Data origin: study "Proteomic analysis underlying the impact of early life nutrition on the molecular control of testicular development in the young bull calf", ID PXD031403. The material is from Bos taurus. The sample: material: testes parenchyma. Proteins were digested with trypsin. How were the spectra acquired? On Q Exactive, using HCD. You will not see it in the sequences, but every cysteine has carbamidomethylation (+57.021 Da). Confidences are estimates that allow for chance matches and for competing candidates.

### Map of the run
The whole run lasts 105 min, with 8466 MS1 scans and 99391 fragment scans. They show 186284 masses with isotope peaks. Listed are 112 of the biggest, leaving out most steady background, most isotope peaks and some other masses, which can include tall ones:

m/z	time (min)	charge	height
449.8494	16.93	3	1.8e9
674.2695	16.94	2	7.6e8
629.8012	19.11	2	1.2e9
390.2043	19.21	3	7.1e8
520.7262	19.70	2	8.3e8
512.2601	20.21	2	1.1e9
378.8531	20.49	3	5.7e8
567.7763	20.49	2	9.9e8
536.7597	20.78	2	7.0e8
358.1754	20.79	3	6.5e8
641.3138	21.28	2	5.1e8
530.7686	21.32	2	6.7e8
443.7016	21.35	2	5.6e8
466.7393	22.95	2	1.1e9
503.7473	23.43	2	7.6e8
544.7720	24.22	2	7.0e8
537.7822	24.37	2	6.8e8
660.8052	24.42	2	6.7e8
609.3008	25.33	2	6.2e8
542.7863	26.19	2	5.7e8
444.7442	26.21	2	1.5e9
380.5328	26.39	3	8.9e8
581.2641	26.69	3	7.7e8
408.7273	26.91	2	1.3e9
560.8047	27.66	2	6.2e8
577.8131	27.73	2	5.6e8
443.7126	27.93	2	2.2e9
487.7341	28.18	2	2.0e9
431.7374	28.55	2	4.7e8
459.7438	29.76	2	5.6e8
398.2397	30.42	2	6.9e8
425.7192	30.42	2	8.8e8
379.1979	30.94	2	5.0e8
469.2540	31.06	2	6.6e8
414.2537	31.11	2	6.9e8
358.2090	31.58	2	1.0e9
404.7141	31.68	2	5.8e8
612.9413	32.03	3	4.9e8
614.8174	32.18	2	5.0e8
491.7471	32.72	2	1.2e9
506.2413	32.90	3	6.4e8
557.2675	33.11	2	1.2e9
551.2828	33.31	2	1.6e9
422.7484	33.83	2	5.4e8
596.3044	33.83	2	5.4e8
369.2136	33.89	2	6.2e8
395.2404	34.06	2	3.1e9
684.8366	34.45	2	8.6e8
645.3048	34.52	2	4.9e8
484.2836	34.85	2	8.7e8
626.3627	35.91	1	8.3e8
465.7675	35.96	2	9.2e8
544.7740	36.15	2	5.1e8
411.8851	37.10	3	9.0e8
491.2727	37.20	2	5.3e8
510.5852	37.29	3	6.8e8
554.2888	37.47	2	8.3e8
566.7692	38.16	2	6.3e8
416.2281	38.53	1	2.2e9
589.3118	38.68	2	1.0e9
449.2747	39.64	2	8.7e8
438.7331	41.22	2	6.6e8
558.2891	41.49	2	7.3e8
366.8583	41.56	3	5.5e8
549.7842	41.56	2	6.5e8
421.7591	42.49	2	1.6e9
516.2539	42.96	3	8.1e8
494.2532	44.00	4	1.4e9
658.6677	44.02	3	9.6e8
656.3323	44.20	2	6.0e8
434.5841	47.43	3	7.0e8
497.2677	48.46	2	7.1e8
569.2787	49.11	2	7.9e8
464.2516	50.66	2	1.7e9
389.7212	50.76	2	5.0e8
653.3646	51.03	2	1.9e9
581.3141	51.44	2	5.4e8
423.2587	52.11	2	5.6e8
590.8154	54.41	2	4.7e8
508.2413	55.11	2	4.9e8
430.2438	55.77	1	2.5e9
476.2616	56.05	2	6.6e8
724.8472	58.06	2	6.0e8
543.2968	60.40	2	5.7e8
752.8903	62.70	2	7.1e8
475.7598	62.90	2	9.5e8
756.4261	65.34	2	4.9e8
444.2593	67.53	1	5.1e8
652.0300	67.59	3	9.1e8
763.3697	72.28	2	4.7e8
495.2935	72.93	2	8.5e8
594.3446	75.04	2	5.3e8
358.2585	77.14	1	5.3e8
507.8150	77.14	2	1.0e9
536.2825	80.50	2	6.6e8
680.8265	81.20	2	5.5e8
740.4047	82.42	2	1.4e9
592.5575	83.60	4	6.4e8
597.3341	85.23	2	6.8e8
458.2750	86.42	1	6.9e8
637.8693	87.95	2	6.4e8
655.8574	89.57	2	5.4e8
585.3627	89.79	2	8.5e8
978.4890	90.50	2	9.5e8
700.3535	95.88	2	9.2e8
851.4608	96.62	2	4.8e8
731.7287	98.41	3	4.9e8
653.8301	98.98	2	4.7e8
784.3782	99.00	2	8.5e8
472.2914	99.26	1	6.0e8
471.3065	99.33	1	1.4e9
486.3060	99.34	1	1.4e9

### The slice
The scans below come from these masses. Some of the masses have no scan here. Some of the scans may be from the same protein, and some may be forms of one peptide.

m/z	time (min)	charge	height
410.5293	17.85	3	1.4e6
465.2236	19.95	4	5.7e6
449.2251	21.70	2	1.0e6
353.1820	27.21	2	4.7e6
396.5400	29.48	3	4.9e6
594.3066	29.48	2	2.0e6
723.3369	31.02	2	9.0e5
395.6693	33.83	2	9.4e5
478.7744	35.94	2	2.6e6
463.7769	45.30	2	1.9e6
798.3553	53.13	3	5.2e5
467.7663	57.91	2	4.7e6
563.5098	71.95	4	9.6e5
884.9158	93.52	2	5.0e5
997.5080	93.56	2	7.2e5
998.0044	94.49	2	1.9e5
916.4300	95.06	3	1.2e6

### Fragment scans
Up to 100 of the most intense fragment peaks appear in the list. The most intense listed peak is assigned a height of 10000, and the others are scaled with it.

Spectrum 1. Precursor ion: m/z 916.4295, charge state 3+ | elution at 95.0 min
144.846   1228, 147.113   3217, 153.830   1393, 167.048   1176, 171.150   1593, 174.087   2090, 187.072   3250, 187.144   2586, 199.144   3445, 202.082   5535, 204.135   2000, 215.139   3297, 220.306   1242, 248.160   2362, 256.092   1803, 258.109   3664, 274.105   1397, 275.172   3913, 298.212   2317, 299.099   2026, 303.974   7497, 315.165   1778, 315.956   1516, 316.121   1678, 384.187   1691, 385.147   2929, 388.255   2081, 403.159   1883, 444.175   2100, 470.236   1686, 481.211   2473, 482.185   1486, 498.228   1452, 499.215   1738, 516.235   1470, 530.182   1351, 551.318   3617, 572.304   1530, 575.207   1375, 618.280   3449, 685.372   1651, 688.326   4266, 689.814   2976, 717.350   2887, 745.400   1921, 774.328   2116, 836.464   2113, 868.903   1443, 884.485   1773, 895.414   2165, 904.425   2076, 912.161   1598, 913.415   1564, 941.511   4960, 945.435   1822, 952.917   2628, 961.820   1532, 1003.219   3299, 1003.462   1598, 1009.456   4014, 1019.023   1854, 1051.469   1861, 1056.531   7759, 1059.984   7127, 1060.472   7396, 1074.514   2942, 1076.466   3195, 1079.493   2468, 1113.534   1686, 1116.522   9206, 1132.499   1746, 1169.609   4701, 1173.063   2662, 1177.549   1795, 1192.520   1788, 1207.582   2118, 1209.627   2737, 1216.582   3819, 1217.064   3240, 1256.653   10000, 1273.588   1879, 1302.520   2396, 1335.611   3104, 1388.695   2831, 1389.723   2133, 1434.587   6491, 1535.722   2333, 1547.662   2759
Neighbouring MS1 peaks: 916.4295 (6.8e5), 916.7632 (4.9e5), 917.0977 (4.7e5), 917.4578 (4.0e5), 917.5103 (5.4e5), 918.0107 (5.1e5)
Ion assignments:
147.113  y1 +K
248.160  y2 +T
688.326  y6
1076.466  y9 +DCI
1434.587  y12 +DQD
1547.662  y13 +I
774.328  y13^2
895.414  y15^2 +EL
952.917  y16^2 +D
1009.456  y17^2 +L
1059.984  y18^2 +T
1116.522  y19^2 +L
1173.063  y20^2 +L
1216.582  y21^2 +S
1273.588  y22^2 +N
202.082  b2 +NS
316.121  b3 +N
403.159  b4 +S
516.235  b5 +L
1302.520  y11-NH3
1051.469  y18-NH3^2
1207.582  y21-H2O^2
299.099  b3-NH3
385.147  b4-H2O
498.228  b5-H2O
499.215  b5-NH3
174.087  a2
315.165  internal-NSL
Hits: {"NSNSLLTLDELIDQDDCISHSETK": 0.99}
Further peaks fit a co-eluting peptide: GEADAMSLDGGYLYIAGK, charge 2, m/z 915.93; its peaks: b2 187.072, y2 204.135, b3 258.109, y3 275.172, y4 388.255, b5 444.175, y5 551.318, y8 884.485, y9 941.511, y10 1056.531, y12 1256.653

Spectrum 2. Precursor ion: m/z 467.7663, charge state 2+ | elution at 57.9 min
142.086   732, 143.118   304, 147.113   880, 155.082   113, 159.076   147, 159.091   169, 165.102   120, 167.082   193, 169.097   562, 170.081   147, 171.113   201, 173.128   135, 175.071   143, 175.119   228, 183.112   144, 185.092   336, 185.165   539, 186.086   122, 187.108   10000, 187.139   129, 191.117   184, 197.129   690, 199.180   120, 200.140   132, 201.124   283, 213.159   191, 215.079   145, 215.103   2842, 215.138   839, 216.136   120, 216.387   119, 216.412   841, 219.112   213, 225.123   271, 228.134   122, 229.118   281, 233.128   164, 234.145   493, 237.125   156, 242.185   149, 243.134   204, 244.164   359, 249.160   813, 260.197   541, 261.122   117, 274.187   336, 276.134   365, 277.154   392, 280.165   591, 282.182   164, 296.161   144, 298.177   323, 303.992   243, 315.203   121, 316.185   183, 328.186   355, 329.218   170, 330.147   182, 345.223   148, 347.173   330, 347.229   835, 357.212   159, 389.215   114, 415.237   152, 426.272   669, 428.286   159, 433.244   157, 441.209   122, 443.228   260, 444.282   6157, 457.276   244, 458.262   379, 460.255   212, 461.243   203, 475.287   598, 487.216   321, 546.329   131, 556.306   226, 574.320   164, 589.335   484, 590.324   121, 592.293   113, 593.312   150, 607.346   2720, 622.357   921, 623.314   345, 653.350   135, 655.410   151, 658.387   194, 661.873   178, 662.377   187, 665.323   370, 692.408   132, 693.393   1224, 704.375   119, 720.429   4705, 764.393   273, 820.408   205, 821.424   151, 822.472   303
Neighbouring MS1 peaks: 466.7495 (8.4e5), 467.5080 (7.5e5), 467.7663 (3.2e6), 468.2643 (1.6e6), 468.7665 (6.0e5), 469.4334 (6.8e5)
Ion assignments:
147.113  y1 +K
260.197  y2 +L
347.229  y3 +S
444.282  y4 +P
607.346  y5 +Y
720.429  y6 +L
215.103  b2 +DV
328.186  b3 +L
242.185  y2-H2O
329.218  y3-H2O
426.272  y4-H2O
589.335  y5-H2O
590.324  y5-NH3
187.108  a2
167.082  internal-PS-H2O
173.128  internal-SL-CO
183.112  internal-SL-H2O
185.092  internal-PS
185.165  internal-VL-CO
201.124  internal-SL
213.159  internal-VL
233.128  internal-YP-CO
249.160  internal-LY-CO
261.122  internal-YP
277.154  internal-LY
280.165  internal-PSL-H2O
298.177  internal-PSL
Hits: {"DVLYPSLK": 0.95}
Further peaks fit a co-eluting peptide: ELAFQISK, charge 2, m/z 468.26; its peaks: y2 234.145, b2 243.134, b4 461.243, y4 475.287, y5 622.357, y6 693.393

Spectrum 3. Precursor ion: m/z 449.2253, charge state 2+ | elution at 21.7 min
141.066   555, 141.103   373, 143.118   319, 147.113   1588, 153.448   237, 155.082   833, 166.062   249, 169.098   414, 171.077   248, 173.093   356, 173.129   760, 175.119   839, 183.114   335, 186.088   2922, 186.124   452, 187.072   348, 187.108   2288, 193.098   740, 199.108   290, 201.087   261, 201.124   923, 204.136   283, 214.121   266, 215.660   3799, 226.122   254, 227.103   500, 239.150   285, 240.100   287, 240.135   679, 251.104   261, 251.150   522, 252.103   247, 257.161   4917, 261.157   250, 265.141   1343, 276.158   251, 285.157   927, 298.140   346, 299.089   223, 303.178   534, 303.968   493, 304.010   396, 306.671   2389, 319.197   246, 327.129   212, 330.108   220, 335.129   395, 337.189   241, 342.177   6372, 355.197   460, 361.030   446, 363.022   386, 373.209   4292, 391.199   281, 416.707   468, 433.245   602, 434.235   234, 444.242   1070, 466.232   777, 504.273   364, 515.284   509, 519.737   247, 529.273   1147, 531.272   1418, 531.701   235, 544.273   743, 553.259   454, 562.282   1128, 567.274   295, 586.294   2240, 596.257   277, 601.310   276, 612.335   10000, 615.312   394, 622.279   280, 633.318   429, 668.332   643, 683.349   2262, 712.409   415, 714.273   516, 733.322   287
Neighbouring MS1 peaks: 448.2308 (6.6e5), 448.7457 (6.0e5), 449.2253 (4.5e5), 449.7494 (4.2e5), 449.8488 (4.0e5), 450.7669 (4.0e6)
Ion assignments:
175.119  y1 +R
303.178  y3 +AG
529.273  y5 +PE
265.141  y5^2
586.294  y6 +G
683.349  y7 +P
342.177  y7^2
466.232  b5
187.108  a2
298.140  internal-PEA
Hits: {"DVPGPEAGR": 0.99}

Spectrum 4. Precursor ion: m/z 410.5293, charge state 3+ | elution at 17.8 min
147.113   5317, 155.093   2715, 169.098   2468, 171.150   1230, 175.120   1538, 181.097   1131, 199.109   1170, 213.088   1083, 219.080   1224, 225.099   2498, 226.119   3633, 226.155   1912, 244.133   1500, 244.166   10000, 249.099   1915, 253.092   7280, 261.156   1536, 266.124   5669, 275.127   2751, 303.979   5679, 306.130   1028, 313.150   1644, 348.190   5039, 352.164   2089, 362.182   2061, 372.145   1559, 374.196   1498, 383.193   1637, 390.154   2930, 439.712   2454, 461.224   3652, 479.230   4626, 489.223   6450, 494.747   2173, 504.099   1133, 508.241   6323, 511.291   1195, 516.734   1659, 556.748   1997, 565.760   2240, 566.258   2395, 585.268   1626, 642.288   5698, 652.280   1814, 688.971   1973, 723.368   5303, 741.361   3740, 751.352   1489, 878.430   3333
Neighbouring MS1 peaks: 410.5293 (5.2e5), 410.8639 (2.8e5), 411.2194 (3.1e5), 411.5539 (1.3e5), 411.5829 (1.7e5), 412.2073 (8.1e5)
Ion assignments:
147.113  y1 +K
261.156  y2 +N
348.190  y3 +S
479.230  y4 +M
642.288  y5 +Y
741.361  y6 +V
878.430  y7 +H
439.712  y7^2
508.241  y8^2 +H
565.760  y9^2 +D
352.164  b3 +VDH
489.223  b4 +H
751.352  b6 +VY
244.133  y2-NH3
461.224  y4-H2O
362.182  y6-H2O^2
556.748  y9-H2O^2
219.080  internal-MS
225.099  internal-DH-CO
253.092  internal-DH
275.127  internal-HH
374.196  internal-HHV
390.154  internal-DHH
566.258  y9^2 M+1
Hits: {"VDHHVYMSNK": 0.99}

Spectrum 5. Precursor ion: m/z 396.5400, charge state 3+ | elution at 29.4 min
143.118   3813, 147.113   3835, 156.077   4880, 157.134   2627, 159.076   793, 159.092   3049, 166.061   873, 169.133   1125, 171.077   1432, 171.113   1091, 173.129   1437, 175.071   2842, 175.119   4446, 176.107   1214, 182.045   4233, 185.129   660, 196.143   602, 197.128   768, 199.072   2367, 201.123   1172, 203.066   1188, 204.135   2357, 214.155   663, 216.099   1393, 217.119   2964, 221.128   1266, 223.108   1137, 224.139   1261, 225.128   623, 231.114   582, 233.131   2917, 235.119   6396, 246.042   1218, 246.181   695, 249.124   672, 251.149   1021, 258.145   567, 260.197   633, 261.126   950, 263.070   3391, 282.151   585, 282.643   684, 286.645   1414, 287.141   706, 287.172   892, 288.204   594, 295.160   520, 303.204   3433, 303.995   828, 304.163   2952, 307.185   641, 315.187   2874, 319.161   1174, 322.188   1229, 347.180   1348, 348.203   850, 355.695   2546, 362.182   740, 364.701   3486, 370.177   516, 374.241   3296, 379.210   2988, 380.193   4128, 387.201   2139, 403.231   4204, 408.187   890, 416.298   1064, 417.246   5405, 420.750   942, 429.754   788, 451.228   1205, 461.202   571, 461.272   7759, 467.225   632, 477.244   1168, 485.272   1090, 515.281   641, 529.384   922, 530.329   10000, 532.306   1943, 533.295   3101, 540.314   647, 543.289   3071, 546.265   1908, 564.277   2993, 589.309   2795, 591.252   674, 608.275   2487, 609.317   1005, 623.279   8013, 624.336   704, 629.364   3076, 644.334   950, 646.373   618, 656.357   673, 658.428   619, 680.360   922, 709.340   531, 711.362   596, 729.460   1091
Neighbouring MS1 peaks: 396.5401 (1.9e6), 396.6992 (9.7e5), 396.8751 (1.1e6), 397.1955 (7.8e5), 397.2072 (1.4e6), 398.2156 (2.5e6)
Ion assignments:
147.113  y1 +K
246.181  y2 +V
303.204  y3 +G
374.241  y4 +A
461.272  y5 +S
624.336  y6 +Y
711.362  y7 +S
235.119  b2 +PH
348.203  b3 +L
477.244  b4 +E
564.277  b5 +S
282.643  b5^2
347.180  y7-H2O^2
546.265  b5-H2O
216.099  internal-SAG
362.182  internal-HLE-H2O
380.193  internal-HLE
467.225  internal-HLES
Hits: {"PHLESYSAGVK": 0.99}

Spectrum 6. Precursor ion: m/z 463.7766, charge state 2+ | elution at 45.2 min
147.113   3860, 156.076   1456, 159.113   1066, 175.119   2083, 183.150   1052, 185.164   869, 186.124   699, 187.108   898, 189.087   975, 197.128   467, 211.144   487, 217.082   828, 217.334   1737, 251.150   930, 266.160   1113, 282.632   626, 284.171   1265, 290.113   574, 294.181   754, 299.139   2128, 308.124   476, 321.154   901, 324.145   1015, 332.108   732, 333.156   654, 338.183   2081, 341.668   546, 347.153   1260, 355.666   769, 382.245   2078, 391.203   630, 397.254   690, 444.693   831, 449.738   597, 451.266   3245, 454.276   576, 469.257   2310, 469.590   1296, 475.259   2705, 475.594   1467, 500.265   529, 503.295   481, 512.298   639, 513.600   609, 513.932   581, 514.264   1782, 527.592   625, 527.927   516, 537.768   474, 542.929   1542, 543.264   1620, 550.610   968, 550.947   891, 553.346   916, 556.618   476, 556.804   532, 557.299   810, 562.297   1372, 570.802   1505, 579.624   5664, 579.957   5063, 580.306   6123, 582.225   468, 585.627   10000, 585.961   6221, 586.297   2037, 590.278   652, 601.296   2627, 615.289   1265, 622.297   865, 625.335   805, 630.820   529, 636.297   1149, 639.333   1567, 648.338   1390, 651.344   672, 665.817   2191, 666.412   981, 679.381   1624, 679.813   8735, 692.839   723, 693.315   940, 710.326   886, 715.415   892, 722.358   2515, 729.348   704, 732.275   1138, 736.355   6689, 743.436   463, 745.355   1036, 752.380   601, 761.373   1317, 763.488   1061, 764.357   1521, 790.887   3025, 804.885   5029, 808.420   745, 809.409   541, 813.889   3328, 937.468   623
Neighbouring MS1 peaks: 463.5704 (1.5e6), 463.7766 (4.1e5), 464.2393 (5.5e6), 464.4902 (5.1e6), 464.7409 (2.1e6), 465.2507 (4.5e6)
Ion assignments:
147.113  y1 +K
454.276  y4 +HIG
553.346  y5 +V
763.488  y7 +PI
382.245  y7^2
186.124  y2-H2O
187.108  y2-NH3
Hits: {"YPIVHIGK": 0.90}
Further peaks fit a co-eluting peptide: KWHEEVEIYR, charge 3, m/z 463.57; its peaks: y1 175.119, y2 338.183, y3 451.266, y4 580.306, y5 679.381, b5 710.326, y6 808.420, y7 937.468

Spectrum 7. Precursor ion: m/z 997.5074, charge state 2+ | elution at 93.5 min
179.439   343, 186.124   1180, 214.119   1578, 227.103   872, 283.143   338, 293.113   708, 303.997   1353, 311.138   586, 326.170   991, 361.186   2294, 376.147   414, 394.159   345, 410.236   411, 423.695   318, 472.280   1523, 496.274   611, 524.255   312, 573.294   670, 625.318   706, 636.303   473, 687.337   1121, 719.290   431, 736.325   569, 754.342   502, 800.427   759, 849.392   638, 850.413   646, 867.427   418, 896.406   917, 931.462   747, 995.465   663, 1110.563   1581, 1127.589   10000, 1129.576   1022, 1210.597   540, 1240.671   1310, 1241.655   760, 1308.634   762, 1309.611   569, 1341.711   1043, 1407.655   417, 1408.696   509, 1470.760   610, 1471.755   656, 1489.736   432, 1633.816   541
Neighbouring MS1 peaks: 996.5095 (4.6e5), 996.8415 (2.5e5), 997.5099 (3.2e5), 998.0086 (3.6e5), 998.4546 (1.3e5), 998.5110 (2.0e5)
Ion assignments:
573.294  y6
687.337  y7 +N
800.427  y8 +I
931.462  y9 +M
1127.589  y11 +PV
1240.671  y12 +L
1341.711  y13 +T
1470.760  y14 +E
1633.816  y15 +Y
214.119  b2 +NV
361.186  b3 +F
524.255  b4 +Y
754.342  b6 +ET
867.427  b7 +L
1110.563  y11-NH3
736.325  b6-H2O
850.413  b7-NH3
186.124  a2
283.143  internal-FY-CO
293.113  internal-YE
311.138  internal-FY
376.147  internal-YET-H2O
394.159  internal-YET
1471.755  y14 M+1
Hits: {"NVFYETLPVMINGNGPTK": 0.99}

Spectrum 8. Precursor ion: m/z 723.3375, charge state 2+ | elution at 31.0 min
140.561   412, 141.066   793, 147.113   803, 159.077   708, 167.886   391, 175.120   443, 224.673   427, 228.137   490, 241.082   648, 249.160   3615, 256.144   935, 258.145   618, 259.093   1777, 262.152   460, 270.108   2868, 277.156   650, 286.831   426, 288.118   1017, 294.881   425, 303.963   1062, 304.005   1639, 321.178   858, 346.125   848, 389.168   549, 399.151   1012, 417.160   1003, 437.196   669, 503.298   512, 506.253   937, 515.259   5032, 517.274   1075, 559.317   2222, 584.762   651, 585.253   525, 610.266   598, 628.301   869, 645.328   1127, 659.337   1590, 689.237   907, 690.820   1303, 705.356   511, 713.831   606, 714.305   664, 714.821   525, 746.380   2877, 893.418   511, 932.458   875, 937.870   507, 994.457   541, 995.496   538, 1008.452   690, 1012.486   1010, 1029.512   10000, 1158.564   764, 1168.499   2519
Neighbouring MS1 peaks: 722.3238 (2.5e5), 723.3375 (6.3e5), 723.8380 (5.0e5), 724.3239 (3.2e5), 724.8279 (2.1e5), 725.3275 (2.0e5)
Ion assignments:
147.113  y1 +K
517.274  y4 +NQQ
645.328  y5 +Q
746.380  y6 +T
932.458  y7 +W
1029.512  y8 +P
515.259  y8^2
1158.564  y9 +E
159.077  b2 +AS
288.118  b3 +E
417.160  b4 +E
258.145  y2-NH3
628.301  y5-NH3
1012.486  y8-NH3
506.253  y8-H2O^2
141.066  b2-H2O
270.108  b3-H2O
399.151  b4-H2O
389.168  a4
714.821  p-NH3^2
241.082  internal-EE-H2O
259.093  internal-EE
346.125  internal-SEE
Hits: {"ASEEPWTQNQQK": 0.99}

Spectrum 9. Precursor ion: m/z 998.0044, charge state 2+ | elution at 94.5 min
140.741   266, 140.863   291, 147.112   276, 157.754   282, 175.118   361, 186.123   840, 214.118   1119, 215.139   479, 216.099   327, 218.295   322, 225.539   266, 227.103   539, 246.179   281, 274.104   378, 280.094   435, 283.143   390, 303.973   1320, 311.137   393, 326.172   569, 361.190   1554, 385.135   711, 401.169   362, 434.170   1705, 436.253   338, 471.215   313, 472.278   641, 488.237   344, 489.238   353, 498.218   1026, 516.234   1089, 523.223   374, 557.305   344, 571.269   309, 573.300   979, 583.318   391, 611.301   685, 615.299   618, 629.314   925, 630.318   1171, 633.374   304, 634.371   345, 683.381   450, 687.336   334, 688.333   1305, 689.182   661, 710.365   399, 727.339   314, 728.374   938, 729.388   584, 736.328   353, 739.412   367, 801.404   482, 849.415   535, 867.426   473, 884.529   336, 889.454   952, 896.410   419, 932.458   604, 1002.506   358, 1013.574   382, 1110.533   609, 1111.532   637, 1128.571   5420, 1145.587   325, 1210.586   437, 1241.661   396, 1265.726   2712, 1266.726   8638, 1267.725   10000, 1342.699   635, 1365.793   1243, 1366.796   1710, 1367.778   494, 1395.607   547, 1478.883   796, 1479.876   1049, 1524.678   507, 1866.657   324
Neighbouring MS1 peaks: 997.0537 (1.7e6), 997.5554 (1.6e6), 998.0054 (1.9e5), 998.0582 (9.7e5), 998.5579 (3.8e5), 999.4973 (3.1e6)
Against scan 7, the neutral mass is about 0.99 Da heavier. Shared peaks include scan 7's b2, b3, b7 and y6. Shifted by that mass: scan 7's y7 to 688.333, y8 to 801.404, y9 to 932.458, y11 to 1128.571, y12 to 1241.661.
Ion assignments:
147.112  y1 +K
573.300  y6
688.333  y7 +N[Deamidated]
801.404  y8 +I
932.458  y9 +M
1128.571  y11 +PV
1241.661  y12 +L
1342.699  y13 +T
214.118  b2 +NV
361.190  b3 +F
867.426  b7
1111.532  y11-NH3
736.328  b6-H2O
849.415  b7-H2O
186.123  a2
Hits: {"NVFYETLPVMIN[Deamidated]GNGPTK": 0.90}

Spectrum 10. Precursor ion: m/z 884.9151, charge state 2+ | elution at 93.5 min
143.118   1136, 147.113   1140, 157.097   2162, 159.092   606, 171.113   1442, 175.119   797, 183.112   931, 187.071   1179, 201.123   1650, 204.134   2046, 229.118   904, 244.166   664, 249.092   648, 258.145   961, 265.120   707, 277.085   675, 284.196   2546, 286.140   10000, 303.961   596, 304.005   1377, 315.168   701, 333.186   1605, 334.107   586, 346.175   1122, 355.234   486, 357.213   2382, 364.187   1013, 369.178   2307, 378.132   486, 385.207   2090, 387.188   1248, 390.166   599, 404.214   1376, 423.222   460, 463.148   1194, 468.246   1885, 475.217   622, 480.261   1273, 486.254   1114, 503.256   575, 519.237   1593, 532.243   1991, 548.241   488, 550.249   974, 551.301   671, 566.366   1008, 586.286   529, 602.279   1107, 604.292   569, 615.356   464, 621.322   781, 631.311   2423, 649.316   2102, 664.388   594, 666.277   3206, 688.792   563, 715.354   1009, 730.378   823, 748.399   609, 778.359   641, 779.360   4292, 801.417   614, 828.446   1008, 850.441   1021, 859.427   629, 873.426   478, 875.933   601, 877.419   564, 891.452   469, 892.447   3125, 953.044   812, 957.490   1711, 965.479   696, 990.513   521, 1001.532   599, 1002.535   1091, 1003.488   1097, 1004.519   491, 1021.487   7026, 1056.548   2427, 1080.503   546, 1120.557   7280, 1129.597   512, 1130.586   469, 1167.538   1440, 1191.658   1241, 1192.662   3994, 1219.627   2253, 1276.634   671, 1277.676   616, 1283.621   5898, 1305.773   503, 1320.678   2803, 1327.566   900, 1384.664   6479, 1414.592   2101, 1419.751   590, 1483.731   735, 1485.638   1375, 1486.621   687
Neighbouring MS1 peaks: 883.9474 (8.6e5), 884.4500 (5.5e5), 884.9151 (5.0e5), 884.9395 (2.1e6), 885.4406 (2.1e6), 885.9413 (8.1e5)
Ion assignments:
147.113  y1 +K
333.186  y2 +W
480.261  y3 +F
551.301  y4 +A
664.388  y5 +L
850.441  y7 +GE
965.479  y8 +D
1080.503  y9 +D
1167.538  y10 +S
1327.566  y11 +C
1414.592  y12 +S
1485.638  y13 +A
171.113  b2 +GL
284.196  b3 +L
355.234  b4 +A
532.243  y9-NH3^2
143.118  a2
159.092  imm(W)
Hits: {"GLLASCSDDGELAFWK": 0.90}
Further peaks fit a co-eluting peptide: VGEVTYVELLM[Oxidation]DAEGK, charge 2, m/z 884.94; its peaks: b2 157.097, y2 204.134, b3 286.140, b4 385.207, y4 404.214, b5 486.254, y6 666.277, y7 779.360, y8 892.447, b9 990.513, y9 1021.487, y10 1120.557, y11 1283.621, y12 1384.664, y13 1483.731

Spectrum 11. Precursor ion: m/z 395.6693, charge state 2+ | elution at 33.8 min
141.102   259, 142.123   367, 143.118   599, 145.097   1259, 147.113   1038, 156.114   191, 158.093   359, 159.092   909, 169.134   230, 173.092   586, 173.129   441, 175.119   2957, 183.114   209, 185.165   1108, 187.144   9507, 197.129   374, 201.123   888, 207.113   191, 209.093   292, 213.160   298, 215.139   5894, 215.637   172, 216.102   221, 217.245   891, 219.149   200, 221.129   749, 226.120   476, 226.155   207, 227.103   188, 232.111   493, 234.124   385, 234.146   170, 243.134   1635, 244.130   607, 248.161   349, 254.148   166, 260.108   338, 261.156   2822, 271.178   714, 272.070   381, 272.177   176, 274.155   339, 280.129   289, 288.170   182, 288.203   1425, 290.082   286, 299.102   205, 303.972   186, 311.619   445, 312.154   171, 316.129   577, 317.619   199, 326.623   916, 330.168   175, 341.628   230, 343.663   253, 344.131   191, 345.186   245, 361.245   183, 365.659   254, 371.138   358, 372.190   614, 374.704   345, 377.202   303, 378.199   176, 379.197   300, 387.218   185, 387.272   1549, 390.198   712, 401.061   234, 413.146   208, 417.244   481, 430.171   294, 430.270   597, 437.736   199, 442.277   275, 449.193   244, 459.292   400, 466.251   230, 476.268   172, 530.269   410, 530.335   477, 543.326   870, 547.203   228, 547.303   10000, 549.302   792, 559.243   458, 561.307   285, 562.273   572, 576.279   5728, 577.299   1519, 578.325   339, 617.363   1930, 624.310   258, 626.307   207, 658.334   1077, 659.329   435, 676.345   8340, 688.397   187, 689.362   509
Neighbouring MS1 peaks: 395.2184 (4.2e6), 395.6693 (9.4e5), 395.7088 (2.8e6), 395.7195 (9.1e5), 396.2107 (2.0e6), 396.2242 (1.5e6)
Ion assignments: none made
Hits: unassigned

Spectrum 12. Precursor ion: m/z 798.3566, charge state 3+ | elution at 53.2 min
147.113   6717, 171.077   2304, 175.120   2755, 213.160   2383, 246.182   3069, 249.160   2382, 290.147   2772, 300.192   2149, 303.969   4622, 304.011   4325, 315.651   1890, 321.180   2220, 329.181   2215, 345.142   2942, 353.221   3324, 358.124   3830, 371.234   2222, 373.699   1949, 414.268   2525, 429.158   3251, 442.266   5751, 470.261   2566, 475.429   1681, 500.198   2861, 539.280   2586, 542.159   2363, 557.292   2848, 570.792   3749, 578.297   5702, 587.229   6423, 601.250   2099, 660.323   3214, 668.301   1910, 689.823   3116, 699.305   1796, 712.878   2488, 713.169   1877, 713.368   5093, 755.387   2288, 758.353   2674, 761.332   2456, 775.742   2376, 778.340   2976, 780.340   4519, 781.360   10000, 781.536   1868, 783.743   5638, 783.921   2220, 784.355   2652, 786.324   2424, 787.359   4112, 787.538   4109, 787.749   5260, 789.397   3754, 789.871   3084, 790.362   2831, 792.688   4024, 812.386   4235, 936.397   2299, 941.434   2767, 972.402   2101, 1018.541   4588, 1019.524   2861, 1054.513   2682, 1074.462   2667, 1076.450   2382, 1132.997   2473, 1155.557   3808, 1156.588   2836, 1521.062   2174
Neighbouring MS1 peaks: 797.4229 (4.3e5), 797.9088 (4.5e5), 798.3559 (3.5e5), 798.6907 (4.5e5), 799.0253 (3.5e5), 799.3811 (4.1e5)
Ion assignments:
147.113  y1 +K
246.182  y2 +V
812.386  y7
941.434  y8 +E
1054.513  y9 +L
1155.557  y10 +T
578.297  y10^2
758.353  y13^2 +CVT
1132.997  y19^2
1074.462  b18^2
792.688  p-NH3^3
Hits: {"KNEDDFECVTTLEGHENEVK": 0.90}

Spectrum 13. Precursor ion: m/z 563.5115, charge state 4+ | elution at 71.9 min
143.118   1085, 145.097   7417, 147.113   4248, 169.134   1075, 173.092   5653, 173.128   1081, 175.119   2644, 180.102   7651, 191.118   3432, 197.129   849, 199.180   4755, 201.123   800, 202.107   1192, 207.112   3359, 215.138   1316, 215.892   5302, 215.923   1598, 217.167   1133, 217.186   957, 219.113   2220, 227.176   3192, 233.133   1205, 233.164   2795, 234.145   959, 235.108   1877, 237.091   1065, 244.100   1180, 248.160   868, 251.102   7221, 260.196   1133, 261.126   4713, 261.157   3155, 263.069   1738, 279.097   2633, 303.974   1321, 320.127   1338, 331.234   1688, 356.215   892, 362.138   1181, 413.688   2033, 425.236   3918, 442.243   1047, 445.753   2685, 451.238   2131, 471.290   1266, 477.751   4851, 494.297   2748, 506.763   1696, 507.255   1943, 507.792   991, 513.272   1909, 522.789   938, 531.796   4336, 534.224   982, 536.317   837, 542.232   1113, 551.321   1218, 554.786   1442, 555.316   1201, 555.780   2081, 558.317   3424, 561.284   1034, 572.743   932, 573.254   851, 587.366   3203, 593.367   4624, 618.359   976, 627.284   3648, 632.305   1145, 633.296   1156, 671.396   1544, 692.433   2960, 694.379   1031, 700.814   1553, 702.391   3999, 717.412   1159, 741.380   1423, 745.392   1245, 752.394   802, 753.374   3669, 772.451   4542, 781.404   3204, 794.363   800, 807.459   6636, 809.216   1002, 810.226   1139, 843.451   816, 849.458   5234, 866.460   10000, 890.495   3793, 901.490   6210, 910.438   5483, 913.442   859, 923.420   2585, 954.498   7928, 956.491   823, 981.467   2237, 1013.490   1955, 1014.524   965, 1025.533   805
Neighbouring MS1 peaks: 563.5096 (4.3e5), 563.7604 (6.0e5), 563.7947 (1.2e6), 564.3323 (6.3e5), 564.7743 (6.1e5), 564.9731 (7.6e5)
Ion assignments: none made
Hits: none found

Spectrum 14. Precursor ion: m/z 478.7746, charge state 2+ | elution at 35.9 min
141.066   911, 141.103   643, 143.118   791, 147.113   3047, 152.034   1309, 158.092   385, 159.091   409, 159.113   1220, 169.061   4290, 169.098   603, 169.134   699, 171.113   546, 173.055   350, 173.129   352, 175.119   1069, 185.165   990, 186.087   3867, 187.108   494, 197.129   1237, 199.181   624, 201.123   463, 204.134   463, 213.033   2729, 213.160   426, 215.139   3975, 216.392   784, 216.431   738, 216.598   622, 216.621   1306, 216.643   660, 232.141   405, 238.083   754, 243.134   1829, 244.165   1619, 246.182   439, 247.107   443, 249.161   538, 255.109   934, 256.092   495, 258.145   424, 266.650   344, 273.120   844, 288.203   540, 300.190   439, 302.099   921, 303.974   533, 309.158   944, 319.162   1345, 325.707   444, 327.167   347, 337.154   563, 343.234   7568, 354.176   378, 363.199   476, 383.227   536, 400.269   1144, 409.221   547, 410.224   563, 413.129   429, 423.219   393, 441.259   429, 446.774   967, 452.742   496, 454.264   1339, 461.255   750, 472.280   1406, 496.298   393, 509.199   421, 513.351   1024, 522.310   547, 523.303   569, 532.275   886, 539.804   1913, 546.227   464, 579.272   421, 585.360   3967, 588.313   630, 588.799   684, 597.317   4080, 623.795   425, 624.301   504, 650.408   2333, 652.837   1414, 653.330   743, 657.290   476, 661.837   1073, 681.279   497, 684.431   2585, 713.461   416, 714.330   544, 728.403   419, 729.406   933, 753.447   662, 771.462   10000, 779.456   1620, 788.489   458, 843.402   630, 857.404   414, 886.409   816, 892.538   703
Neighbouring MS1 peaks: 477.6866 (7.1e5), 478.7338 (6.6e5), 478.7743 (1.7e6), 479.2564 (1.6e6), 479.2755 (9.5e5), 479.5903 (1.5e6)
Ion assignments:
147.113  y1 +K
246.182  y2 +V
343.234  y3 +P
472.280  y4 +E
585.360  y5 +L
684.431  y6 +V
771.462  y7 +S
186.087  b2 +GQ
273.120  b3 +S
454.264  y4-H2O
753.447  y7-H2O
441.259  y8-H2O^2
169.061  b2-NH3
255.109  b3-H2O
256.092  b3-NH3
354.176  b4-H2O
158.092  a2
300.190  internal-SVL
Hits: {"GQSVLEPVK": 0.99}

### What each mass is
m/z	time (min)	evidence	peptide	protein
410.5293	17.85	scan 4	VDHHVYMSNK	ZNF638
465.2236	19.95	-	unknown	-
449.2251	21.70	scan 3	DVPGPEAGR	MTFP1
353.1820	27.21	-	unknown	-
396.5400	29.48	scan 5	PHLESYSAGVK	P3H2
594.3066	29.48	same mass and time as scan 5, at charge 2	PHLESYSAGVK	P3H2
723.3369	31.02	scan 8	ASEEPWTQNQQK	DNAJC1
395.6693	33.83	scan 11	unknown	-
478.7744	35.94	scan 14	GQSVLEPVK	ZNF638
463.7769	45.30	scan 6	YPIVHIGK	PLOD2
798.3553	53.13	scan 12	KNEDDFECVTTLEGHENEVK	CIAO1
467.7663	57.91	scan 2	DVLYPSLK	PEX19
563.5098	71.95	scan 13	unknown	-
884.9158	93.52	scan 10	GLLASCSDDGELAFWK	CIAO1
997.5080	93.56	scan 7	NVFYETLPVMINGNGPTK	PLOD2
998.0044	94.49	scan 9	NVFYETLPVMIN[Deamidated]GNGPTK	PLOD2
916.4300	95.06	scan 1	NSNSLLTLDELIDQDDCISHSETK	ZNF638

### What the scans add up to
- Scans 1, 4 and 14: 3 peptides of Zinc finger protein 638 (ZNF638, A0AAA9TB71). These scans cover residues 441-449, 1170-1179 and 1772-1795 of its 2108 residues.
- Scans 6, 7 and 9: 2 peptides of Procollagen-lysine,2-oxoglutarate 5-dioxygenase 2 (PLOD2, A7MB83). These scans cover residues 158-165 and 246-263 of its 762 residues.
- Scans 10 and 12: 2 peptides of Probable cytosolic iron-sulfur protein assembly protein CIAO1 (CIAO1, Q32PJ6). These scans cover residues 90-109 and 317-332 of its 339 residues.